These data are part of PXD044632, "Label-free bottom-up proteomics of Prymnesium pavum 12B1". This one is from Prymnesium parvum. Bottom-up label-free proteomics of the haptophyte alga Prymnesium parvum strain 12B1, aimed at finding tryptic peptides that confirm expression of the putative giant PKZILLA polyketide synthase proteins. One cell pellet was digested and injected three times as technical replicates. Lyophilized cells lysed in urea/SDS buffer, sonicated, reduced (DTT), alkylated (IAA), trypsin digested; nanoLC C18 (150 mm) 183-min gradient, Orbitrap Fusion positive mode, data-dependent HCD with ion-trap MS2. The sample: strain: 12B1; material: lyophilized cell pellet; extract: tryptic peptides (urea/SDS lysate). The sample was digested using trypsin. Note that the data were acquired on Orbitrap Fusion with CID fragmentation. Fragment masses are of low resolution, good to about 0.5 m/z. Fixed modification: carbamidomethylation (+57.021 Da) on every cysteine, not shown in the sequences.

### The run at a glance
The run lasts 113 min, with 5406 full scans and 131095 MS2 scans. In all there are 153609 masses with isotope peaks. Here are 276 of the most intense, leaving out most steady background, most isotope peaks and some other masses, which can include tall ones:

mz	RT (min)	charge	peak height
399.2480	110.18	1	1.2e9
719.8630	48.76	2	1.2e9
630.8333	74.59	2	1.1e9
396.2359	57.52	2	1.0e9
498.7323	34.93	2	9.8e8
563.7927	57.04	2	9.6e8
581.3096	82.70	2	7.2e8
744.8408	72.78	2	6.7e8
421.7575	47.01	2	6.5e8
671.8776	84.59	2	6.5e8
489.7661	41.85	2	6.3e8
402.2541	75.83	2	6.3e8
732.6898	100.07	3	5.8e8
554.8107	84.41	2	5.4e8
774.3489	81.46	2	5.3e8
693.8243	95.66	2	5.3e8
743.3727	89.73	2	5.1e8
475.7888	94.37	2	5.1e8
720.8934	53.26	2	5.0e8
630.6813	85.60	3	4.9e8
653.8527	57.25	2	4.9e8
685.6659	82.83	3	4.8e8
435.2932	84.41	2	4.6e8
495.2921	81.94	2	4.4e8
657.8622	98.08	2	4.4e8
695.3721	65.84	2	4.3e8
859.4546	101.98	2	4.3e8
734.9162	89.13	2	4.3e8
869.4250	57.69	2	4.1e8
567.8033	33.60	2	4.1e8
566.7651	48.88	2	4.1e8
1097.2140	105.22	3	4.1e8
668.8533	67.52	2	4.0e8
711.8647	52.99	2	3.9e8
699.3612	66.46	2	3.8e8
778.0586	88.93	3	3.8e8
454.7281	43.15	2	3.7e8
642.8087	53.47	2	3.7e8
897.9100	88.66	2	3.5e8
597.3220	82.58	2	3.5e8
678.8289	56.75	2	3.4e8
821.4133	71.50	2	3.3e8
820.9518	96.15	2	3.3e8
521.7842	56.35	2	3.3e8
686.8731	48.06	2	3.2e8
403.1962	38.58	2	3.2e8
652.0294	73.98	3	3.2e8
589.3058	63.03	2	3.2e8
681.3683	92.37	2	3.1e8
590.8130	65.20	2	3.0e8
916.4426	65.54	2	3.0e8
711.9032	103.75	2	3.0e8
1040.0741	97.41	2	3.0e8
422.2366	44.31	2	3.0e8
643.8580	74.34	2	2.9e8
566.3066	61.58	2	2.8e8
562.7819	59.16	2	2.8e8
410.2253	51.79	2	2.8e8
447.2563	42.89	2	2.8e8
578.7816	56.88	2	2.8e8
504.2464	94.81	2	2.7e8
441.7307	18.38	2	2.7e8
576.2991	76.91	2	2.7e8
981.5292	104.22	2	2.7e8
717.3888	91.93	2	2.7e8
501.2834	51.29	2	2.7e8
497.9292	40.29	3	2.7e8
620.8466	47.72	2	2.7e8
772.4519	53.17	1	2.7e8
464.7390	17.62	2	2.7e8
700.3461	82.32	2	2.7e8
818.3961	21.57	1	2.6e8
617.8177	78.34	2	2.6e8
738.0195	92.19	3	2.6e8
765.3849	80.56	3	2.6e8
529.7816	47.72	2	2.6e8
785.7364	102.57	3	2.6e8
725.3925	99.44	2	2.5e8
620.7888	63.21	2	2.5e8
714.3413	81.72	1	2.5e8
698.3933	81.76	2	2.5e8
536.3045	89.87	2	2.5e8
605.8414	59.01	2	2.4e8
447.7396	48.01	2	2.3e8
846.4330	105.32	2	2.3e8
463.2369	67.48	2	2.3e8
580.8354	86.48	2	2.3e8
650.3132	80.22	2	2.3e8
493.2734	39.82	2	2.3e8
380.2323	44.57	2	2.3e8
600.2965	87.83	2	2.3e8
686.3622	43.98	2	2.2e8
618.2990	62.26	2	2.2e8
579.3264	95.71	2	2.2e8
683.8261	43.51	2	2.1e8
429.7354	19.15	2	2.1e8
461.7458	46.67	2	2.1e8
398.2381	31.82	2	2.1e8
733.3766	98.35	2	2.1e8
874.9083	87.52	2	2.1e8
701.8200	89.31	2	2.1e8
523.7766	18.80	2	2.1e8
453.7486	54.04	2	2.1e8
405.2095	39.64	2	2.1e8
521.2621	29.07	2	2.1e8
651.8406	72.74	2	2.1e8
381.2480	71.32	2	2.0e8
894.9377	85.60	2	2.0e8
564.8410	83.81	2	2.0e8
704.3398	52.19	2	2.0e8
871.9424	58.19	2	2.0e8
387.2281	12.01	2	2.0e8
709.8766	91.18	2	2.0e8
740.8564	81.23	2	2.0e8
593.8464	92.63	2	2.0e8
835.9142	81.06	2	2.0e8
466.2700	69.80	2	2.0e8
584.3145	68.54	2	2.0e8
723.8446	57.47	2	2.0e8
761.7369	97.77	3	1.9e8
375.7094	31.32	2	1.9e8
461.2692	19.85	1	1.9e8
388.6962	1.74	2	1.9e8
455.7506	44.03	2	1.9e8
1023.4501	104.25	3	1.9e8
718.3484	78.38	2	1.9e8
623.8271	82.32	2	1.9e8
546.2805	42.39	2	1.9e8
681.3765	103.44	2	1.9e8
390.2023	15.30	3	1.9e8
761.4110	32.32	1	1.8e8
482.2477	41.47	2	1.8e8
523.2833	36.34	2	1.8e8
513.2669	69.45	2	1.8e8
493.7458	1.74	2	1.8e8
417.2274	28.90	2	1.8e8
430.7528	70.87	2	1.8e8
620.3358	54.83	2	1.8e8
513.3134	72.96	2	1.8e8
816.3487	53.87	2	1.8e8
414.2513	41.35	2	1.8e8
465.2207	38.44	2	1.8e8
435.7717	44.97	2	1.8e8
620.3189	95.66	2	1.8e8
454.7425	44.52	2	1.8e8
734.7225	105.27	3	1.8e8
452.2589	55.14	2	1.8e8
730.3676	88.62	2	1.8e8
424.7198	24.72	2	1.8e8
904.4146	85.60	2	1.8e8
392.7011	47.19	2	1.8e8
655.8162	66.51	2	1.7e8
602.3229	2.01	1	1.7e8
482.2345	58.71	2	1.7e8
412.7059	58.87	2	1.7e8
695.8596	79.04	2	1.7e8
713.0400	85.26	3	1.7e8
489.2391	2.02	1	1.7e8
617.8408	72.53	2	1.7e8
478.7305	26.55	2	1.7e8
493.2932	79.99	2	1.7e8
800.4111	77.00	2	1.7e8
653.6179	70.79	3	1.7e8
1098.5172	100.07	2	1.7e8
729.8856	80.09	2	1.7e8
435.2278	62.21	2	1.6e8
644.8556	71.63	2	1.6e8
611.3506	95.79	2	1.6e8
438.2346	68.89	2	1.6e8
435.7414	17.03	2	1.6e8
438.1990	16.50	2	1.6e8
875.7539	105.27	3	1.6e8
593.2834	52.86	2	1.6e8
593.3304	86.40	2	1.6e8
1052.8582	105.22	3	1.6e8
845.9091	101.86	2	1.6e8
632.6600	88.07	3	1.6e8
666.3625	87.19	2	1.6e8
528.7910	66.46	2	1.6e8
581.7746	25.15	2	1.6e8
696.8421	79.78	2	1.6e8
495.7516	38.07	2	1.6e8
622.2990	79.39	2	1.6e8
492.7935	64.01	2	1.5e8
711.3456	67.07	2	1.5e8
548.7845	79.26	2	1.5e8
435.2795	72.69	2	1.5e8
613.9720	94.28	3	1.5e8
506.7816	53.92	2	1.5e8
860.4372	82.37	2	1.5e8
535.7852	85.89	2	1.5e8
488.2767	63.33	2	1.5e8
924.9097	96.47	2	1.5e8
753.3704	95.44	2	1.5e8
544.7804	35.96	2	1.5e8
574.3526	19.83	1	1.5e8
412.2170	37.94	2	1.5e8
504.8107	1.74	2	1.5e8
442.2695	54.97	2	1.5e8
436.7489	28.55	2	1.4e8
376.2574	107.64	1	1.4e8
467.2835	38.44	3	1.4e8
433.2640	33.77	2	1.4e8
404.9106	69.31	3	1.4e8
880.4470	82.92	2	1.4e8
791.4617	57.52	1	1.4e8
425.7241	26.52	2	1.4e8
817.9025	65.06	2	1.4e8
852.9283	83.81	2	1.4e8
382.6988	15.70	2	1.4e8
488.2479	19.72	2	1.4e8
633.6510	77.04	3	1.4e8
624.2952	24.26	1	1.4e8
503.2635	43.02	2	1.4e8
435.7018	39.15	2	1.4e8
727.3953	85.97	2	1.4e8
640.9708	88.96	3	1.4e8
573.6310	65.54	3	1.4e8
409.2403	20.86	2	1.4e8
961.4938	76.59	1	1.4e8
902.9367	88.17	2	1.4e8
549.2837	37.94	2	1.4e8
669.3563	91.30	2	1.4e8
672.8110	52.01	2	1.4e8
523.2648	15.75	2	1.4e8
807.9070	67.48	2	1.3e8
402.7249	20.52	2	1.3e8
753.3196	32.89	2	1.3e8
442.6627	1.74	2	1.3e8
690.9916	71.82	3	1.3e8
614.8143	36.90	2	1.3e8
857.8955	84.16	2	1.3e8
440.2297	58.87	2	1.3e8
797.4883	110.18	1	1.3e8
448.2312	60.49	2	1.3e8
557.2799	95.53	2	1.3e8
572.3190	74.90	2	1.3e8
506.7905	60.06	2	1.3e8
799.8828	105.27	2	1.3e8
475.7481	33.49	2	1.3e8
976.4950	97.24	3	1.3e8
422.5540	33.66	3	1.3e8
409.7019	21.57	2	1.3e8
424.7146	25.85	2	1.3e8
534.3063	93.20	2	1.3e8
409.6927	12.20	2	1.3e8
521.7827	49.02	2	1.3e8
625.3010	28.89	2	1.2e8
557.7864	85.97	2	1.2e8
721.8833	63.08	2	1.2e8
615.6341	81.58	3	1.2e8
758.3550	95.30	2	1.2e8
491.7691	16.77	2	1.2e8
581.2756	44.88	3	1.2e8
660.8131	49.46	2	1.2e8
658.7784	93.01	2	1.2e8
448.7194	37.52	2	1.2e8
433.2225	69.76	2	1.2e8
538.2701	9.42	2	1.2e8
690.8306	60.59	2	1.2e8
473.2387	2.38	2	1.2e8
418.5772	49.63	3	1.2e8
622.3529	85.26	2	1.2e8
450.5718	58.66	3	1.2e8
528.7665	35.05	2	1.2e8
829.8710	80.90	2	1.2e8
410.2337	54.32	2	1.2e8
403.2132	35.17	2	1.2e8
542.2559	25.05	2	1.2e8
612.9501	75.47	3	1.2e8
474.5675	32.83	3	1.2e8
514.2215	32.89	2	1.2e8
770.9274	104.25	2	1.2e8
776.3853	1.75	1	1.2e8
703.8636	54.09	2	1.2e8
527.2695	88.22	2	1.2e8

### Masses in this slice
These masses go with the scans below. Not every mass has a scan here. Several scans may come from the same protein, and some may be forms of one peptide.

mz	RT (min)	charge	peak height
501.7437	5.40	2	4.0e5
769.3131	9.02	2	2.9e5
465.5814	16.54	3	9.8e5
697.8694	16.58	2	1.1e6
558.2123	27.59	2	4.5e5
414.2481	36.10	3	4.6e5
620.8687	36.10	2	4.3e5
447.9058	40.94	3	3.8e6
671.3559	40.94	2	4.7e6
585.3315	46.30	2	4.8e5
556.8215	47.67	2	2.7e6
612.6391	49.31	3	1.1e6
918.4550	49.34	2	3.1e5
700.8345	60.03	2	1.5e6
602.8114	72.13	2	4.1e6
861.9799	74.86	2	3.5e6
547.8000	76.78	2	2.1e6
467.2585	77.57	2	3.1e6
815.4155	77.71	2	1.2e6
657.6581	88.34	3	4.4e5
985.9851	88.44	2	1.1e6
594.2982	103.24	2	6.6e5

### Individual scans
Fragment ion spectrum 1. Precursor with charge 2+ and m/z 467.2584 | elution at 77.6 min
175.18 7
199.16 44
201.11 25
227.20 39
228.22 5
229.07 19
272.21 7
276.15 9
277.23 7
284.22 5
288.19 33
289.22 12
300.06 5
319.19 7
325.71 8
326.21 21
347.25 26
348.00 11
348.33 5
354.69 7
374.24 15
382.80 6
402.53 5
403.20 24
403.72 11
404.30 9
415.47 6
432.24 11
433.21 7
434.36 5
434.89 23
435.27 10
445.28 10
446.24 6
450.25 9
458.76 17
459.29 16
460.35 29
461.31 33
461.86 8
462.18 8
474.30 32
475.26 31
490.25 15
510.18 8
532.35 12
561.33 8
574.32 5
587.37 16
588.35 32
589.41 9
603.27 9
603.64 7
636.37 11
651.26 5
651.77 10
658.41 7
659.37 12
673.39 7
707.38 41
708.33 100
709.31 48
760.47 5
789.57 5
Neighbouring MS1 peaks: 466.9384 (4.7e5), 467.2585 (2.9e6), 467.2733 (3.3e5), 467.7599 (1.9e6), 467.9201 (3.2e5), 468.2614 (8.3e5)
Assignments:
- y2, 288.19
- y4, 474.30
- b5, 460.35
- b4, 347.25
- y3, 403.20
- y5, 587.37
- b3, 276.15
- y1, 175.18
- a4, 319.19
- y6, 658.41
Match: AGFAIADIR 0.99
Protein: Uncharacterized protein (AB1Y20_016604, A0AB34ID77)

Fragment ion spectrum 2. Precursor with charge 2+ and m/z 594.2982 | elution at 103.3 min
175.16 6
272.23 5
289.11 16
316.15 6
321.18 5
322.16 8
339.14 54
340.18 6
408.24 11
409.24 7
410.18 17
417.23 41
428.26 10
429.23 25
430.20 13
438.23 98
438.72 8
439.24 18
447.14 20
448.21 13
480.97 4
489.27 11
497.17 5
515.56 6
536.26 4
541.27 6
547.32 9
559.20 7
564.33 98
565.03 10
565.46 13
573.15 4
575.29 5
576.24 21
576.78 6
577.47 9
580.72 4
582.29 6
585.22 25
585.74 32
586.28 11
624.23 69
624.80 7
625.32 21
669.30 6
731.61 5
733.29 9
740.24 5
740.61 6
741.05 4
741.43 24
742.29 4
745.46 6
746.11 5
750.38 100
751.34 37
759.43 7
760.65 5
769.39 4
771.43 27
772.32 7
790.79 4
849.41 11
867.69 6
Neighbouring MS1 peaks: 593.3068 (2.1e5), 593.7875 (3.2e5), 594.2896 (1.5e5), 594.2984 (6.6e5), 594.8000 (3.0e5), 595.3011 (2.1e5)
Assignments:
- y5, 750.38
- b4, 438.23
- y4, 564.33
- b5, 624.23
- b3, 339.14
- y3, 417.23
- y5+i, 751.34
- b6, 771.43
- precursor-18^2, 585.22
- y2, 289.11
- y6, 849.41
- y7^2, 489.27
- y5-17, 733.29
- y4-17, 547.32
- b3-17, 322.16
- b6+i, 772.32
- y1, 175.16
- y2-17, 272.23
- b3-18, 321.18
Match: (-17.03)-QVQVWFQNR 0.99
Protein: Homeobox domain-containing protein (AB1Y20_016088, A0AB34K234)

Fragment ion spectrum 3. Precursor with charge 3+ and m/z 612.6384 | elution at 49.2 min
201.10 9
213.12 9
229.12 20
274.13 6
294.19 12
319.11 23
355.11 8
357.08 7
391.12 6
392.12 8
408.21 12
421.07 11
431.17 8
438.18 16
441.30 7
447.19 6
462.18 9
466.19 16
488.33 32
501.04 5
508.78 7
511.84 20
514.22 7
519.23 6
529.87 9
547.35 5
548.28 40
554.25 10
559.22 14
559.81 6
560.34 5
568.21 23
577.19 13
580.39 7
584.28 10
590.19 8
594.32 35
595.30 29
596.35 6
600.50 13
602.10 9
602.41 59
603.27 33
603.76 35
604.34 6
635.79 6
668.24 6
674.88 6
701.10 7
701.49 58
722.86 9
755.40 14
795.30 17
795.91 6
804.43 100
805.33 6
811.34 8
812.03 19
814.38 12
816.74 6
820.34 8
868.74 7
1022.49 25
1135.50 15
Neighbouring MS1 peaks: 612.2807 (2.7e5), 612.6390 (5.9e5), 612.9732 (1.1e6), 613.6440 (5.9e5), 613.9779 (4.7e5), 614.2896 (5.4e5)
Assignments:
- y15^2, 804.43
- y6, 602.41
- y7, 701.49
- y5, 488.33
- b9, 1022.49
- b10^2, 568.21
- b9^2, 511.84
- b2, 229.12
- b10, 1135.50
- y8, 814.38
- y8^2, 408.21
- y6-18, 584.28
- a2, 201.10
- y14^2 or b14-18^2, 722.86
- y4, 431.17
- b3, 392.12
- b7, 820.34
- y10^2, 508.78
- b12^2, 674.88
Match: VEYDKGQSDIVNGGNIK 0.99
Protein: Uncharacterized protein (AB1Y20_001273, A0AB34KD37)

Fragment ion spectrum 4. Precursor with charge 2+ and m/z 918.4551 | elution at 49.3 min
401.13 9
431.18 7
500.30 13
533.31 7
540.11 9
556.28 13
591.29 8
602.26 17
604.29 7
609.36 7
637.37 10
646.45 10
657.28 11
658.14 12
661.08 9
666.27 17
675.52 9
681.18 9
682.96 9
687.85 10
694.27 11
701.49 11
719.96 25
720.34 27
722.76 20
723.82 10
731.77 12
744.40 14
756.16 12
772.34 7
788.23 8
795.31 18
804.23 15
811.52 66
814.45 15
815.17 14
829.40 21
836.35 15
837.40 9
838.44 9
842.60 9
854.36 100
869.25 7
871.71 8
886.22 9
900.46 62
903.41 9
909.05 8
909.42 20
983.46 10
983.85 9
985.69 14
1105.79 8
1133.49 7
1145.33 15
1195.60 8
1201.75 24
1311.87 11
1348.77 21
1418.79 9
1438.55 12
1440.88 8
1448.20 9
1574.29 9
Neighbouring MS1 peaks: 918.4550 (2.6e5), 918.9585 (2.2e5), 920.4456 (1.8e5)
Same neutral mass as scan 3, at another charge and at about the same time. Shared peaks include scan 3's y4, y6, y7 and y8.
Assignments:
- y12, 1201.75
- b12, 1348.77
- precursor-18^2, 909.42
- y6, 602.26
- y8, 814.45
- y7, 701.49
- y16^2, 869.25
- y4, 431.18
Match: VEYDKGQSDIVNGGNIK 0.99
Protein: Uncharacterized protein (AB1Y20_001273, A0AB34KD37)

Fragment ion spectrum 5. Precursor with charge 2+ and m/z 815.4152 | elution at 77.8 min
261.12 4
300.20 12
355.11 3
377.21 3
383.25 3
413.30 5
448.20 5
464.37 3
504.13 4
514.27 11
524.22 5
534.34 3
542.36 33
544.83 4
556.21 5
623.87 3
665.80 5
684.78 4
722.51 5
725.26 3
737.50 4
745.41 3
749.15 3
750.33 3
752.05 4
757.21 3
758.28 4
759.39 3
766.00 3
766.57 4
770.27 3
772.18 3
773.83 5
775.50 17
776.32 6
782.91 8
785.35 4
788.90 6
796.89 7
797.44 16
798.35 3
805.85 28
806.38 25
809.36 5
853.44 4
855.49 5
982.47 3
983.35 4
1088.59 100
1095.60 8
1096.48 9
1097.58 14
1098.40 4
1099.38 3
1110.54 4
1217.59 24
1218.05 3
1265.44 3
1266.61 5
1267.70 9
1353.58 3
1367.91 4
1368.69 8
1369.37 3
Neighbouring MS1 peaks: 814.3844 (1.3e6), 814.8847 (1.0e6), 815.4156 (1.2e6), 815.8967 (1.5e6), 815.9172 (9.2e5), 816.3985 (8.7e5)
Assignments:
- y10, 1088.59
- b5, 542.36
- precursor-18^2, 806.38
- y11, 1217.59
- y7, 775.50
- b3, 300.20
- a5, 514.27
- y7+i, 776.32
- b8, 855.49
- b4, 413.30
- y13^2, 722.51
- y10^2, 544.83
- y3, 377.21
- y4, 464.37
Match: DALLEPSEPLTSTTR 0.99
Protein: KIF-binding protein (AB1Y20_001804, A0AB34K8V5)

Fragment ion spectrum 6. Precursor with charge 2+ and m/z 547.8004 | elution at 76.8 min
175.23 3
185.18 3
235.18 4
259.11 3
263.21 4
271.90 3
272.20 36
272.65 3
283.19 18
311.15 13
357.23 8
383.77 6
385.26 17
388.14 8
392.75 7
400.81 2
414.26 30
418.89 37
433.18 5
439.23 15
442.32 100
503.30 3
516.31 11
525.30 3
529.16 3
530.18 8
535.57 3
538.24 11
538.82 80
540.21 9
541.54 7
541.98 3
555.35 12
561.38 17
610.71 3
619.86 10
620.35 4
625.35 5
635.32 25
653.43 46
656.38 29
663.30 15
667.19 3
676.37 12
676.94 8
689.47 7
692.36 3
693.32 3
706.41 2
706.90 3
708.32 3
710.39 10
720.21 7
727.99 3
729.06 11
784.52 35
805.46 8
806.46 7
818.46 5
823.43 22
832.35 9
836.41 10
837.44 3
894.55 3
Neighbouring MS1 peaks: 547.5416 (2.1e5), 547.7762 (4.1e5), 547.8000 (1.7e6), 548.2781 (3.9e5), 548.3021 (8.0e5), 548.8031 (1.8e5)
Assignments:
- y4, 442.32
- precursor-18^2, 538.82
- b5, 653.43
- y2, 272.20
- y7, 784.52
- y6, 656.38
- b5-18, 635.32
- b7, 823.43
- a2, 283.19
- y3, 385.26
- b3, 439.23
- b2, 311.15
- y5, 555.35
- b6, 710.39
- b4, 540.21
- b7-18, 805.46
- y7^2, 392.75
- a5, 625.35
- b6-17, 693.32
- b6-18, 692.36
- y1, 175.23
Match: FYQTLGLPR 0.99
Protein: J domain-containing protein (AB1Y20_006093, A0AB34J1M1)

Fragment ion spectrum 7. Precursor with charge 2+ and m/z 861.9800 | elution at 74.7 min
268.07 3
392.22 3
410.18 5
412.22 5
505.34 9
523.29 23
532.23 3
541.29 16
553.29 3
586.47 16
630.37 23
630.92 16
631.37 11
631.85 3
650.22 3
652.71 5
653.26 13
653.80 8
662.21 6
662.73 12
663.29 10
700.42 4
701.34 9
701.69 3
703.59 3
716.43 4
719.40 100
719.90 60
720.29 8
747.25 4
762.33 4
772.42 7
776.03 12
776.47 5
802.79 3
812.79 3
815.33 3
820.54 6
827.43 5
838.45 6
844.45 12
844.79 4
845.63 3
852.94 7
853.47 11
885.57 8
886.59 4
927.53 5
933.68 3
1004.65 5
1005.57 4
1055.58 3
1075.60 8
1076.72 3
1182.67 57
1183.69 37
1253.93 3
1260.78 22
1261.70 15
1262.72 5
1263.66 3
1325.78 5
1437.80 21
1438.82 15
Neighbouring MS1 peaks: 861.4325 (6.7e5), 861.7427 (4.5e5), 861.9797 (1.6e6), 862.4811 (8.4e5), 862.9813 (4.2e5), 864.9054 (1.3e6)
Assignments:
- y15^2, 719.40
- y12, 1182.67
- y12+i, 1183.69
- y6, 630.37
- b6-18, 523.29
- y15, 1437.80
- b6, 541.29
- y15+i, 1438.82
- y16^2, 776.03
- y7, 701.34
- b12-18, 1075.60
- y9, 885.57
- y8, 772.42
- precursor-18^2, 852.94
- b9-18, 820.54
- b9, 838.45
- b11-18, 1004.65
- y9+i, 886.59
- b10-18, 933.68
- b3-18, 268.07
- b12-18+i, 1076.72
Match: ATIPSAPTVIAAPTSPTK 0.90
Protein: Uncharacterized protein (AB1Y20_016604, A0AB34ID77)

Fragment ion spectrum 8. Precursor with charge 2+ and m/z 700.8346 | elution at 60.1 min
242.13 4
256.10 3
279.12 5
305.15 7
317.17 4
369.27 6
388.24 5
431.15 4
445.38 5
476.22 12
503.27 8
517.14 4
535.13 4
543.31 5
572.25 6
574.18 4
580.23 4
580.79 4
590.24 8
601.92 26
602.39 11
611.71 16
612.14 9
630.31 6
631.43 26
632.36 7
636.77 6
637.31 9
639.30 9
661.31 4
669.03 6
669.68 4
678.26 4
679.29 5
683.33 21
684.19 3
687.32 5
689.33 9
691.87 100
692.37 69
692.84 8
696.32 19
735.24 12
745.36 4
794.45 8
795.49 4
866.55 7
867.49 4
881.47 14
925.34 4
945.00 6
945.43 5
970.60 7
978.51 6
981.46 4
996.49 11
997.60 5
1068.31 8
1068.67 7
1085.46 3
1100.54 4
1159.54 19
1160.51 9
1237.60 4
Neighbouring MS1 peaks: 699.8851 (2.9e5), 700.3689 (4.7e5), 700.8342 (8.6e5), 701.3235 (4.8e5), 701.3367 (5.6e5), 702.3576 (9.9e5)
Assignments:
- precursor-18^2, 691.87
- y6, 631.43
- y10, 1159.54
- y8, 881.47
- y9, 996.49
- y11^2, 637.31
- y10+i, 1160.51
- y7, 794.45
- b4-17, 503.27
- b5-17, 590.24
- y6+i, 632.36
- y9-18, 978.51
- y9+i, 997.60
- y4, 445.38
- b3-17, 388.24
- y3, 317.17
- b11-17, 1237.60
- y7+i, 795.49
Match: QIYDSYGEQGLK 0.99
Protein: J domain-containing protein (AB1Y20_006093, A0AB34J1M1)

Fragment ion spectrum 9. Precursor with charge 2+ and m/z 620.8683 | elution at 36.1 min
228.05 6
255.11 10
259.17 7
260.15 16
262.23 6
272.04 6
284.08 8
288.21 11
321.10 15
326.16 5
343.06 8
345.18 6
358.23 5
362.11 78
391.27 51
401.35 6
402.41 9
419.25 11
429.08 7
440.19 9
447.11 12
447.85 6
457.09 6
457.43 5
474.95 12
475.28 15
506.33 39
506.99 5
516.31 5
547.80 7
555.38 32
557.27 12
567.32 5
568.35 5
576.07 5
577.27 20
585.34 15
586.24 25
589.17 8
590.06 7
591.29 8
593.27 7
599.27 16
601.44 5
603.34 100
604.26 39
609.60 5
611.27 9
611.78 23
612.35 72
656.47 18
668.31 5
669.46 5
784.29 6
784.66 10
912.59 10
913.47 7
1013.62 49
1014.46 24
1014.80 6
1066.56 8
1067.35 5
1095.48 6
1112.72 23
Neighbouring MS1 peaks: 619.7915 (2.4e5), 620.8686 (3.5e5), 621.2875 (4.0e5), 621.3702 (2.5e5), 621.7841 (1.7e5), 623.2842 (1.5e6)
Assignments:
- precursor-18^2, 612.35
- y9, 1013.62
- y5, 555.38
- y9+i, 1014.46
- y10, 1112.72
- y6, 656.47
- b5, 585.34
- y2, 288.21
- y8, 912.59
- b4-17, 440.19
- b10, 1066.56
- y8+i, 913.47
- y3, 345.18
- b4, 457.43
- b5-17, 568.35
- b5-18, 567.32
- b6-18, 668.31
Match: KVTQQTPLGIR 0.99
Protein: Uncharacterized protein (AB1Y20_016604, A0AB34ID77)

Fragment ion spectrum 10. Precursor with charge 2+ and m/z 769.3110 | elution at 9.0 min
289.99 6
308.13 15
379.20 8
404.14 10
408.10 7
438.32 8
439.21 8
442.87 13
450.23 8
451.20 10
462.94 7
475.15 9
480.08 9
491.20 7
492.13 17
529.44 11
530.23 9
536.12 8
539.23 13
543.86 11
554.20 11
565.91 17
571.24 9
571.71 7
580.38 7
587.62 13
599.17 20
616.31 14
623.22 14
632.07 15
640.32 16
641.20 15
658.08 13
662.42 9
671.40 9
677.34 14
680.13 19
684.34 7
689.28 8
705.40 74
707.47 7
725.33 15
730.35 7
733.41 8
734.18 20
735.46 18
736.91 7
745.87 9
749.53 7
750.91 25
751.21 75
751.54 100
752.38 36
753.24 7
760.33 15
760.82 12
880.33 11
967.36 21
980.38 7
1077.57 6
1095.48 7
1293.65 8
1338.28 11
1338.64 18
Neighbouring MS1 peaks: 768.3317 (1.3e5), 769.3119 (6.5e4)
Assignments:
- y7, 751.54
- y7+i, 752.38
- y9, 967.36
- y7-17 or y13^2, 734.18
- y6, 680.13
- y12, 1338.64
- b6-18, 640.32
- precursor-18^2, 760.33
- b6, 658.08
- b4, 442.87
- b5-17, 554.20
- y8, 880.33
- b5, 571.24
- y4, 450.23
- y10, 1095.48
Match: AQNEQSEADDTDSK 0.99
Protein: Homeobox domain-containing protein (AB1Y20_016088, A0AB34K234)

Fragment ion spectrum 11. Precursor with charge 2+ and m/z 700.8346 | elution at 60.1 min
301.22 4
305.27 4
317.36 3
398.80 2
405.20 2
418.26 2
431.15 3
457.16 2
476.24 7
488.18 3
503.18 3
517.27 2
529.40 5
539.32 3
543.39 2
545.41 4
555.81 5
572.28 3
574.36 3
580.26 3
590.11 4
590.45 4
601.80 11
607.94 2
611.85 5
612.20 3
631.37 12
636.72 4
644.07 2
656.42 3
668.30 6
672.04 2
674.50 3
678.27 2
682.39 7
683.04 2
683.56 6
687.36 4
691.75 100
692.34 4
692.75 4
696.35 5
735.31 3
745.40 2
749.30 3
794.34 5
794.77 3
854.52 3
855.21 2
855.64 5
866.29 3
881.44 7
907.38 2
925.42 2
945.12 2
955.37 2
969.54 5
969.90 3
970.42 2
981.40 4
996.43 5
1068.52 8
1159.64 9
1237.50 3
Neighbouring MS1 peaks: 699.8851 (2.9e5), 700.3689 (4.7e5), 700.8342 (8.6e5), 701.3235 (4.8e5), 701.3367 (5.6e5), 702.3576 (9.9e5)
The same precursor as scan 8 and at about the same time. Shared peaks include scan 8's y3, y6, y7, y8, y9 and y10.
Assignments:
- precursor-18^2, 691.75
- y6, 631.37
- y10, 1159.64
- y8, 881.44
- y9, 996.43
- y7, 794.34
- y10^2, 580.26
- b4-17, 503.18
- y5, 574.36
- b11-17, 1237.50
- y3, 317.36
- b3, 405.20
Match: QIYDSYGEQGLK 0.99
Protein: J domain-containing protein (AB1Y20_006093, A0AB34J1M1)

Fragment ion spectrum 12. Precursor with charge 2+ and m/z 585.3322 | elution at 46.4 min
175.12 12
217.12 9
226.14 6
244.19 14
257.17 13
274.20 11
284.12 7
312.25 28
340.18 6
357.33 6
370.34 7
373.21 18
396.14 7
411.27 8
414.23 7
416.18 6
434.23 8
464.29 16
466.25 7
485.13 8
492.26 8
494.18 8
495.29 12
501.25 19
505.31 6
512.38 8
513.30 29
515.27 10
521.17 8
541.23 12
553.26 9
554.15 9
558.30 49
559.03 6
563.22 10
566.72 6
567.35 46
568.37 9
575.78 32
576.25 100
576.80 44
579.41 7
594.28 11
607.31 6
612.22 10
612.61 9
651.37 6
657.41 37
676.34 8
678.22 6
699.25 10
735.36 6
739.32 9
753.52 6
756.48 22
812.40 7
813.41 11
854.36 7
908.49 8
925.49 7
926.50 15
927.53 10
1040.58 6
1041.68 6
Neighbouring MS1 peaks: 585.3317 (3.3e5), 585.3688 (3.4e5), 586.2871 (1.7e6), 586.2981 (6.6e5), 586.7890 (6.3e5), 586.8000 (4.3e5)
Assignments:
- precursor-18^2, 576.25
- y6, 558.30
- y7, 657.41
- b6, 513.30
- y8, 756.48
- y5, 501.25
- y2-18, 244.19
- b6-18, 495.29
- y1, 175.12
- y6-17, 541.23
- b7-18, 594.28
- b11, 908.49
- b5, 414.23
- b5-18, 396.14
- b4-17, 284.12
- y11, 1041.68
- b8-18, 651.37
Match: AGATIVVGPAASR 0.99
Protein: Uncharacterized protein (AB1Y20_023597, A0AB34JDY2)

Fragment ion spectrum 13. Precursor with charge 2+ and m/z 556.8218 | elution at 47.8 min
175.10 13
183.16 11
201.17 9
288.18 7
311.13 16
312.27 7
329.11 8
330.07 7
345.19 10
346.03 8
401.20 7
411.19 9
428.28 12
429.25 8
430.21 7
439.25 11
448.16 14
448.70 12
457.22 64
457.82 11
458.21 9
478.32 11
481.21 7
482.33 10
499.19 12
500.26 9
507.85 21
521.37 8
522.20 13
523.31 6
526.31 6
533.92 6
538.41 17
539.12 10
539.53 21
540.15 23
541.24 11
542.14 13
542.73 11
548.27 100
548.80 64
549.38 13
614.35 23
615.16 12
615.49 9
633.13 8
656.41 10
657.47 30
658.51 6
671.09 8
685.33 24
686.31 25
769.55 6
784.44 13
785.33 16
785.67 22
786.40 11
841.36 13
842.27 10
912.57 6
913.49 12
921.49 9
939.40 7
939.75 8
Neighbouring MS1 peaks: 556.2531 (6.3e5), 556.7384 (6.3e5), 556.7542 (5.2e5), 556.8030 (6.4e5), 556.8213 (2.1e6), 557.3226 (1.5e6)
Relative to scan 9, this peptide measures about 128.09 Da lighter. Shared peaks include that scan's y2, y3, y6 and y8. Shifted by that mass: scan 9's b4 to 329.11 (b3 here), b5 to 457.22 (b4 here).
Assignments:
- precursor-18^2, 548.27
- precursor-17^2, 548.80
- b4, 457.22
- b3-18, 311.13
- y7, 784.44
- y1, 175.10
- b4-18, 439.25
- b2-18, 183.16
- y3, 345.19
- y6, 656.41
- b9-17, 921.49
- b2, 201.17
- b3, 329.11
- y2, 288.18
- y8, 912.57
Match: VTQQTPLGIR 0.99
Protein: Uncharacterized protein (AB1Y20_016604, A0AB34ID77)

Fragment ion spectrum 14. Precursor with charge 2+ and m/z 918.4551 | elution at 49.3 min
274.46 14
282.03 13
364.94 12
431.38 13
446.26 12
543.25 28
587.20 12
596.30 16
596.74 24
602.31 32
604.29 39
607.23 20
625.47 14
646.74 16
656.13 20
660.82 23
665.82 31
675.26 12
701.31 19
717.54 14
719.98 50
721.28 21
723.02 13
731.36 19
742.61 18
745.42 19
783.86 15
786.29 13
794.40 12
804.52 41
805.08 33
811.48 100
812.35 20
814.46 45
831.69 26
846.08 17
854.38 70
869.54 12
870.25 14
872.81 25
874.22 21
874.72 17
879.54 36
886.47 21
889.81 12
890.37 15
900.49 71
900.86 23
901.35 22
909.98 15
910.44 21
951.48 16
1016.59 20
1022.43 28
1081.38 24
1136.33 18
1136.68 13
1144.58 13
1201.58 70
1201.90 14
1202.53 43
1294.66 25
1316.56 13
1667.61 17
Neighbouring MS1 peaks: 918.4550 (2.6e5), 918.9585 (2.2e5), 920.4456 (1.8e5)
Same precursor as scan 4 and at about the same time. The peaks in common include that scan's y4, y6, y7, y8 and y12.
Assignments:
- y12, 1201.58
- y8, 814.46
- y15^2, 804.52
- y6, 602.31
- y13^2 or b12-18^2, 665.82
- b9, 1022.43
- a5, 607.23
- y10, 1016.59
- y7, 701.31
- b8-17, 890.37
- y14^2 or b14-18^2, 723.02
- y4, 431.38
- y11, 1144.58
- b6-17, 675.26
Match: VEYDKGQSDIVNGGNIK 0.99
Protein: Uncharacterized protein (AB1Y20_001273, A0AB34KD37)

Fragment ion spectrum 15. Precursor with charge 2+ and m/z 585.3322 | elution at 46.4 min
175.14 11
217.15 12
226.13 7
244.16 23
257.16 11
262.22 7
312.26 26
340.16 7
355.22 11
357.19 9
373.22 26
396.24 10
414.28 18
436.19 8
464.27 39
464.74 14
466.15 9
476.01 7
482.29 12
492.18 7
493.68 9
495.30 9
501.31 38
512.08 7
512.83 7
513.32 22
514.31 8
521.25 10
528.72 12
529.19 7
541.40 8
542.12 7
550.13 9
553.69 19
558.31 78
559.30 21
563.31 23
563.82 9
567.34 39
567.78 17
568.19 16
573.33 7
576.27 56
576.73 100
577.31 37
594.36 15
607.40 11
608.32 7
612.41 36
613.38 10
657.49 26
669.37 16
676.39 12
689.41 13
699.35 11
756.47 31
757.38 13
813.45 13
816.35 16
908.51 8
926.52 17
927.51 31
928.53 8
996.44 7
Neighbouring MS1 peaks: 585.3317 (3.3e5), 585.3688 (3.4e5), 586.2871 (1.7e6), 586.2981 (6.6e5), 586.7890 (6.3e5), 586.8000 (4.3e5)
Same precursor as scan 12 and at about the same time. The peaks in common include scan 12's b5, b6, b11, y1, y5, y6, y7 and y8.
Assignments:
- precursor-18^2, 576.73
- y6, 558.31
- y5, 501.31
- b7, 612.41
- y8, 756.47
- y7, 657.49
- y2-18, 244.16
- b6, 513.32
- y6+i, 559.30
- b5, 414.28
- b8, 669.37
- b7-18, 594.36
- y8+i, 757.38
- y1, 175.14
- b5-18, 396.24
- b7+i, 613.38
- b6-18, 495.30
- y12^2, 550.13
- b6+i, 514.31
- b11, 908.51
- y2, 262.22
Match: AGATIVVGPAASR 0.99
Protein: Uncharacterized protein (AB1Y20_023597, A0AB34JDY2)

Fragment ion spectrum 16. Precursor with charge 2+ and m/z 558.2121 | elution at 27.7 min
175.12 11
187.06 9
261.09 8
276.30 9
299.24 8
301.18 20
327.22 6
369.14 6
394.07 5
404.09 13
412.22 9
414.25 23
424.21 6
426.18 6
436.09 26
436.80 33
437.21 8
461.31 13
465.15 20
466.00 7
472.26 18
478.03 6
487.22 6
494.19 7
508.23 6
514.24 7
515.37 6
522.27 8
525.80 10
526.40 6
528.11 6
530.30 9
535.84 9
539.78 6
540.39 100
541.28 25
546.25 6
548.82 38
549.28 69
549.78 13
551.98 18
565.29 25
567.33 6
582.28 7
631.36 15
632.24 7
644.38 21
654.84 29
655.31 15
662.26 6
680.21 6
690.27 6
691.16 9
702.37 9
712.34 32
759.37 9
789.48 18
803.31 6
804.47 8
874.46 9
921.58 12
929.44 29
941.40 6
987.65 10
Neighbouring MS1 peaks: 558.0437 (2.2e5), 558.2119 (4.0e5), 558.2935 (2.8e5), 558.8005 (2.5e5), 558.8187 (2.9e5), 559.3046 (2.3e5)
Assignments:
- precursor-18^2, 549.28
- y6^2, 436.80
- y5, 712.34
- y7, 929.44
- y3, 436.09
- y4, 565.29
- y7^2, 465.15
- b4, 404.09
- y1, 175.12
- b2, 187.06
- y2, 276.30
- b6-18, 662.26
- b6, 680.21
- b8, 941.40
Match: GEGCFECTR 0.99
Protein: Phosphoribosyl-AMP cyclohydrolase domain-containing protein (AB1Y20_014438, A0AB34IEB8)

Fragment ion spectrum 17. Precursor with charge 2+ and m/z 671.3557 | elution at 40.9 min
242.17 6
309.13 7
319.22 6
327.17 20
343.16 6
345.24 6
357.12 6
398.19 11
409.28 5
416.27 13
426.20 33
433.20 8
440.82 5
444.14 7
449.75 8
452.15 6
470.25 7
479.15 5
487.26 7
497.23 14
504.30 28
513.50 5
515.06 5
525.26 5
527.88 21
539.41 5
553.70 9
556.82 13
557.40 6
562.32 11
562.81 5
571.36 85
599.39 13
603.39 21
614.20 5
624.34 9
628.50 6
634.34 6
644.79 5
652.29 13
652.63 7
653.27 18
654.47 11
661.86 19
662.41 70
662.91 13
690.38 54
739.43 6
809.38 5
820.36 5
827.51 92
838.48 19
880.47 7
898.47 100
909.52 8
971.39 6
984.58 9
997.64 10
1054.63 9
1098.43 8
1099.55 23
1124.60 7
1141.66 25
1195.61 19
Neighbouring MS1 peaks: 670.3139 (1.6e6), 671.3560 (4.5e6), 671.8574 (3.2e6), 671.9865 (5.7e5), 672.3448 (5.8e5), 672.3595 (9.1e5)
Assignments:
- y9, 898.47
- y8, 827.51
- y12^2, 571.36
- precursor-18^2, 662.41
- y7, 690.38
- b5-18, 426.20
- y5, 504.30
- y12, 1141.66
- y6, 603.39
- y11^2, 527.88
- b4-18, 327.17
- b9, 838.48
- b13, 1195.61
- b6-18, 497.23
- a5 or y4-17, 416.27
- b7, 652.29
- y12-18^2, 562.32
- y10, 997.64
- a7, 624.34
- y11, 1054.63
- b10, 909.52
- y9^2, 449.75
- y4, 433.20
- y9-18, 880.47
- b5, 444.14
- b4, 345.24
- b7-18, 634.34
- b8, 739.43
- y3, 319.22
- b9-18, 820.36
- y8-18, 809.38
Match: SISGVAHSVANTAK 0.99
Protein: Sugar phosphate transporter domain-containing protein (AB1Y20_006755, A0AB34IYN1)

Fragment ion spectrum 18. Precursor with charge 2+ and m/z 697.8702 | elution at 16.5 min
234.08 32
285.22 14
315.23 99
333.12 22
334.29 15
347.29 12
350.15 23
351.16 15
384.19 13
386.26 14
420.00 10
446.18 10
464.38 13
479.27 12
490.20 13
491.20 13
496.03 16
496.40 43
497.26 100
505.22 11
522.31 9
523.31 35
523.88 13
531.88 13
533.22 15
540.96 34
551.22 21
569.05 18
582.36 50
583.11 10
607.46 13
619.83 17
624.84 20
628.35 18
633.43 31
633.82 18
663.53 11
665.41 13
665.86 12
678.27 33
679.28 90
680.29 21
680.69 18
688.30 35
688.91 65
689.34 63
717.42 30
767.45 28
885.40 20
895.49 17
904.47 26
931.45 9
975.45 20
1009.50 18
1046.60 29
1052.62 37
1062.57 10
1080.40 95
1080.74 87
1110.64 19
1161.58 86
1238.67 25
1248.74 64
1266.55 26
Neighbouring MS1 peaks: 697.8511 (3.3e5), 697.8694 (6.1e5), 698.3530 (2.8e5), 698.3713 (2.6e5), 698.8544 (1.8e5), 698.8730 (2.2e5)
Assignments:
- y3, 315.23
- precursor-18^2, 688.91
- b12, 1248.74
- b10^2, 540.96
- b7, 767.45
- y12, 1238.67
- b5, 551.22
- b12^2, 624.84
- y6, 628.35
- b9, 1009.50
- y12^2, 619.83
- b8, 895.49
- y4, 386.26
- b7^2, 384.19
- b4, 464.38
- b10-18, 1062.57
- y9, 931.45
Match: RPPISSEQNAPAK 0.99
Protein: Uncharacterized protein (AB1Y20_018413, A0AB34JPW3)

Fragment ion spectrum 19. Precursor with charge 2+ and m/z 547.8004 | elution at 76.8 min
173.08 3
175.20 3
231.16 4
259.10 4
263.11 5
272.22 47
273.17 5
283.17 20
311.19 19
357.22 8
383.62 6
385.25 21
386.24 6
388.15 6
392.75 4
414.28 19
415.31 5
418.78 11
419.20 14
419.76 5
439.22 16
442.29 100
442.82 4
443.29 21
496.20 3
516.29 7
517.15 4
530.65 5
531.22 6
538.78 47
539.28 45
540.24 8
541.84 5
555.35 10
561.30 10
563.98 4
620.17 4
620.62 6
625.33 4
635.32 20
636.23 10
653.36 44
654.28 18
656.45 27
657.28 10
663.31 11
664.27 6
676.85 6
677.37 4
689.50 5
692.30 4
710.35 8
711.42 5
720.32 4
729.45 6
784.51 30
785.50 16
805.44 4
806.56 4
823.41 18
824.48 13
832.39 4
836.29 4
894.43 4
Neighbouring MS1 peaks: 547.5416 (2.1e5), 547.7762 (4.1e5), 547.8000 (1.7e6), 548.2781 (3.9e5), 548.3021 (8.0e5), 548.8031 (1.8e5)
The same precursor as scan 6 and at about the same time. Recurring here: scan 6's y1, y2, y3, y4, y5, y6, y7 and y7^2.
Assignments:
- y4, 442.29
- y2, 272.22
- precursor-18^2, 538.78
- b5, 653.36
- y7, 784.51
- y6, 656.45
- y3, 385.25
- b5-18, 635.32
- a2, 283.17
- b2, 311.19
- b5+i, 654.28
- b7, 823.41
- y7+i, 785.50
- b3, 439.22
- y6+i, 657.28
- b5-18+i, 636.23
- y5, 555.35
- b6, 710.35
- y3+i, 386.24
- a5, 625.33
- b7-18, 805.44
- b6-18, 692.30
- y7^2, 392.75
- y1, 175.20
Match: FYQTLGLPR 0.99
Protein: J domain-containing protein (AB1Y20_006093, A0AB34J1M1)

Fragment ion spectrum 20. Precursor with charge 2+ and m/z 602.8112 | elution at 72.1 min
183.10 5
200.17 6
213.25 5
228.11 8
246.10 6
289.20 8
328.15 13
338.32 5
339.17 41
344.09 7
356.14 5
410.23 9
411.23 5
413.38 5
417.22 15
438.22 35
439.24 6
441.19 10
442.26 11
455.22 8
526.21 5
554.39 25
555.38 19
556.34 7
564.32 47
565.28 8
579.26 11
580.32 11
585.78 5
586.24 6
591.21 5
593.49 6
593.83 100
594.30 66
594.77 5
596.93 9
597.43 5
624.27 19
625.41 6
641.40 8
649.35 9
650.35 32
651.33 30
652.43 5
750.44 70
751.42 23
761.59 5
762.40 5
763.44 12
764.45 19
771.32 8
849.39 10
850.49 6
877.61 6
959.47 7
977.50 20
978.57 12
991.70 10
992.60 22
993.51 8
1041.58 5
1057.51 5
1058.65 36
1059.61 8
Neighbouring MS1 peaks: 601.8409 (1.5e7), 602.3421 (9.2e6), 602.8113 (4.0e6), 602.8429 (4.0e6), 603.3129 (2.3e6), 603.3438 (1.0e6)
Compared with scan 2, this peptide measures about 17.03 Da heavier. Shared peaks include scan 2's y2, y3, y4, y5 and y6. Moved by the same mass: scan 2's b3 to 356.14, b4 to 455.22, b5 to 641.40.
Assignments:
- precursor-18^2, 593.83
- y5, 750.44
- y4, 564.32
- b3-17, 339.17
- b4-17, 438.22
- y5+i, 751.42
- y7, 977.50
- b5-17, 624.27
- y3, 417.22
- a3, 328.15
- y7+i, 978.57
- y6, 849.39
- b2, 228.11
- b5, 641.40
- y4+i, 565.28
- b4, 455.22
- b6-17, 771.32
- y2, 289.20
- y7-18, 959.47
- b5-17+i, 625.41
- b4-17+i, 439.24
- a2, 200.17
- y6+i, 850.49
- b3-18, 338.32
- b3, 356.14
Match: QVQVWFQNR 0.99
Protein: Homeobox domain-containing protein (AB1Y20_016088, A0AB34K234)

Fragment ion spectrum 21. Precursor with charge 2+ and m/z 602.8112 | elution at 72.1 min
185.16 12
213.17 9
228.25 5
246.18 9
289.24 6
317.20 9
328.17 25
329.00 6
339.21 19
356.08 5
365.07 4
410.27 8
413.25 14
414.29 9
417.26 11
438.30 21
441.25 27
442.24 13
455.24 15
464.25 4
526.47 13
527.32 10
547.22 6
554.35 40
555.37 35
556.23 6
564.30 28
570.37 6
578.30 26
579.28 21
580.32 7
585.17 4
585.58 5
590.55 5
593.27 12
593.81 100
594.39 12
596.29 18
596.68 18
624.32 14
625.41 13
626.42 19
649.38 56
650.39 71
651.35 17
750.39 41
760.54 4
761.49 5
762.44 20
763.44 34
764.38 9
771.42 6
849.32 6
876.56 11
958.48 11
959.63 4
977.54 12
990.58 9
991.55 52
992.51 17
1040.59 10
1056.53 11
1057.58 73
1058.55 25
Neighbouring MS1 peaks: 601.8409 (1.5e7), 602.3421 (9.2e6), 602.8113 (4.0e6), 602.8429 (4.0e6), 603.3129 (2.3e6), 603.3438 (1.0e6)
Same precursor as scan 20 and at about the same time. The peaks in common include that scan's b3, b4, y2, y3, y4, y5, y6 and y7.
Assignments:
- precursor-18^2, 593.81
- y5, 750.39
- y4, 564.30
- a3, 328.17
- b4-17, 438.30
- b3-17, 339.21
- b4, 455.24
- b5-17, 624.32
- y7, 977.54
- y3, 417.26
- y6, 849.32
- y2, 289.24
- b6-17, 771.42
- y4-17, 547.22
- b2, 228.25
- b3, 356.08
- a6, 760.54
Match: QVQVWFQNR 0.99
Protein: Homeobox domain-containing protein (AB1Y20_016088, A0AB34K234)

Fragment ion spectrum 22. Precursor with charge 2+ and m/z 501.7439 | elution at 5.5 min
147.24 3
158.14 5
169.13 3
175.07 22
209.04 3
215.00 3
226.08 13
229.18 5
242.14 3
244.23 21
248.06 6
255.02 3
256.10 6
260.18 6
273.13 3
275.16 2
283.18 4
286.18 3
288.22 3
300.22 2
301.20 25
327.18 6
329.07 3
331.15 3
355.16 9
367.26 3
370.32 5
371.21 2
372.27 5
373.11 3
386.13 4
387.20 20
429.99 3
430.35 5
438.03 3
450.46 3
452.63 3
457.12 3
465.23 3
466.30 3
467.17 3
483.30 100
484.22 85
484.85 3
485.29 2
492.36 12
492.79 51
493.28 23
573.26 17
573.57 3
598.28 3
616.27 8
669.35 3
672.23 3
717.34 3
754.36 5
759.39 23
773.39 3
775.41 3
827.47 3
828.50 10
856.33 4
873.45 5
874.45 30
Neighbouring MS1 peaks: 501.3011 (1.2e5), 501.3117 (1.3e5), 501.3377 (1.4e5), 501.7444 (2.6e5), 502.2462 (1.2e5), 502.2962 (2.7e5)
Assignments:
- precursor-18^2, 492.79
- y8, 874.45
- y7, 759.39
- y1, 175.07
- b2, 244.23
- y3, 387.20
- y5, 573.26
- b2-18, 226.08
- b8, 828.50
- b6, 616.27
- y1-17, 158.14
- b4, 430.35
- y8-18, 856.33
- b6-18, 598.28
- b3, 331.15
- y2-17, 273.13
Match: KDSVGEPDR 0.99
Protein: Homeobox domain-containing protein (AB1Y20_016088, A0AB34K234)

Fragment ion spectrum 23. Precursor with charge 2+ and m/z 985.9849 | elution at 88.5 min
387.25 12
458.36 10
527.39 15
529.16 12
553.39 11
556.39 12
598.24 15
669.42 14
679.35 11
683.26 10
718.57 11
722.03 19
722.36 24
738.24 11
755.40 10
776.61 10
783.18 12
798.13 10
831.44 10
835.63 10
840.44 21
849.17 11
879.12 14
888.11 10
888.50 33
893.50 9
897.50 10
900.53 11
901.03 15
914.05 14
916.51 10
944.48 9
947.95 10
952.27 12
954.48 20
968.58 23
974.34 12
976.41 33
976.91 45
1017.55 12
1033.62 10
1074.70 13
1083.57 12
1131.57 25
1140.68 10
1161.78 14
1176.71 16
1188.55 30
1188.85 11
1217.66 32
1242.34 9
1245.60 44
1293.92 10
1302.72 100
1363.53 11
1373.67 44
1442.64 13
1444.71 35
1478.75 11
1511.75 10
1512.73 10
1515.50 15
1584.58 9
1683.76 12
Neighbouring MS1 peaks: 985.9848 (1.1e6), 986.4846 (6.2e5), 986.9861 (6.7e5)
Assignments:
- y16, 1302.72
- precursor-18^2, 976.91
- y17, 1373.67
- y15, 1245.60
- y18, 1444.71
- y10, 888.50
- y14, 1188.55
- y13, 1131.57
- b11, 840.44
- b13, 954.48
- b6, 527.39
- b7, 598.24
- b8, 669.42
- b19, 1442.64
- y12, 1074.70
- b22, 1683.76
- y3, 387.25
- b14, 1083.57
- y11, 1017.55
- b15, 1140.68
- y9, 831.44
- y4, 458.36
- b12, 897.50
- a10, 755.40
- b21, 1584.58
Match: GVLDAAAAGGGGGEGGGGMAAVLR 0.99
Protein: Phosphoribosyl-AMP cyclohydrolase domain-containing protein (AB1Y20_014438, A0AB34IEB8)

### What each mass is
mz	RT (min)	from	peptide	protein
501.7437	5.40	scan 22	KDSVGEPDR	Homeobox domain-containing protein (A0AB34K234)
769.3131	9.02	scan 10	AQNEQSEADDTDSK	Homeobox domain-containing protein (A0AB34K234)
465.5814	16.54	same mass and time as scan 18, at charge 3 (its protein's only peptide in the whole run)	RPPISSEQNAPAK	Uncharacterized protein (A0AB34JPW3) (rests on one peptide)
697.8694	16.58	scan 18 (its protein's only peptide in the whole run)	RPPISSEQNAPAK	Uncharacterized protein (A0AB34JPW3) (rests on one peptide)
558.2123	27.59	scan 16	GEGCFECTR	Phosphoribosyl-AMP cyclohydrolase domain-containing protein (A0AB34IEB8)
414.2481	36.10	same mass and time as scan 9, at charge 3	KVTQQTPLGIR	Uncharacterized protein (A0AB34ID77)
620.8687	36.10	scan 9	KVTQQTPLGIR	Uncharacterized protein (A0AB34ID77)
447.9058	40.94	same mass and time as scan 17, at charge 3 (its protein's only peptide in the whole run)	SISGVAHSVANTAK	Sugar phosphate transporter domain-containing protein (A0AB34IYN1) (rests on one peptide)
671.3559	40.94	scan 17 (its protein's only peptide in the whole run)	SISGVAHSVANTAK	Sugar phosphate transporter domain-containing protein (A0AB34IYN1) (rests on one peptide)
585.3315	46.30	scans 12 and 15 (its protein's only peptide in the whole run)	AGATIVVGPAASR	Uncharacterized protein (A0AB34JDY2) (rests on one peptide)
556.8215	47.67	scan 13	VTQQTPLGIR	Uncharacterized protein (A0AB34ID77)
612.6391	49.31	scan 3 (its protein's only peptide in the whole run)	VEYDKGQSDIVNGGNIK	Uncharacterized protein (A0AB34KD37) (rests on one peptide)
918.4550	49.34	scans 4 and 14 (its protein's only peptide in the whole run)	VEYDKGQSDIVNGGNIK	Uncharacterized protein (A0AB34KD37) (rests on one peptide)
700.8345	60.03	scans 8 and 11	QIYDSYGEQGLK	J domain-containing protein (A0AB34J1M1)
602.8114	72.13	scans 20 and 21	QVQVWFQNR	Homeobox domain-containing protein (A0AB34K234)
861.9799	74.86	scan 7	ATIPSAPTVIAAPTSPTK	Uncharacterized protein (A0AB34ID77)
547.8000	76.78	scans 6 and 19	FYQTLGLPR	J domain-containing protein (A0AB34J1M1)
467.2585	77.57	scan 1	AGFAIADIR	Uncharacterized protein (A0AB34ID77)
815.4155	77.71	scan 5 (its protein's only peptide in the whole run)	DALLEPSEPLTSTTR	KIF-binding protein (A0AB34K8V5) (rests on one peptide)
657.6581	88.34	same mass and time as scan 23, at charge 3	GVLDAAAAGGGGGEGGGGMAAVLR	Phosphoribosyl-AMP cyclohydrolase domain-containing protein (A0AB34IEB8)
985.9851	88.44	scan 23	GVLDAAAAGGGGGEGGGGMAAVLR	Phosphoribosyl-AMP cyclohydrolase domain-containing protein (A0AB34IEB8)
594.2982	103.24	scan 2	(-17.03)-QVQVWFQNR	Homeobox domain-containing protein (A0AB34K234)

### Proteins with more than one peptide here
- Scans 1, 7, 9 and 13: 4 peptides of Uncharacterized protein (AB1Y20_016604, A0AB34ID77). These scans cover residues 192-202 and 273-299 of its 303 residues.
- Scans 2, 10, 20, 21 and 22: 3 peptides of Homeobox domain-containing protein (AB1Y20_016088, A0AB34K234). These scans cover residues 235-243, 329-337 and 343-356 of its 385 residues.
- Scans 6, 8, 11 and 19: 2 peptides of J domain-containing protein (AB1Y20_006093, A0AB34J1M1). These scans cover residues 15-23 and 74-85 of its 432 residues.
- Scans 16 and 23: 2 peptides of Phosphoribosyl-AMP cyclohydrolase domain-containing protein (AB1Y20_014438, A0AB34IEB8). These scans cover residues 130-138 and 205-228 of its 495 residues.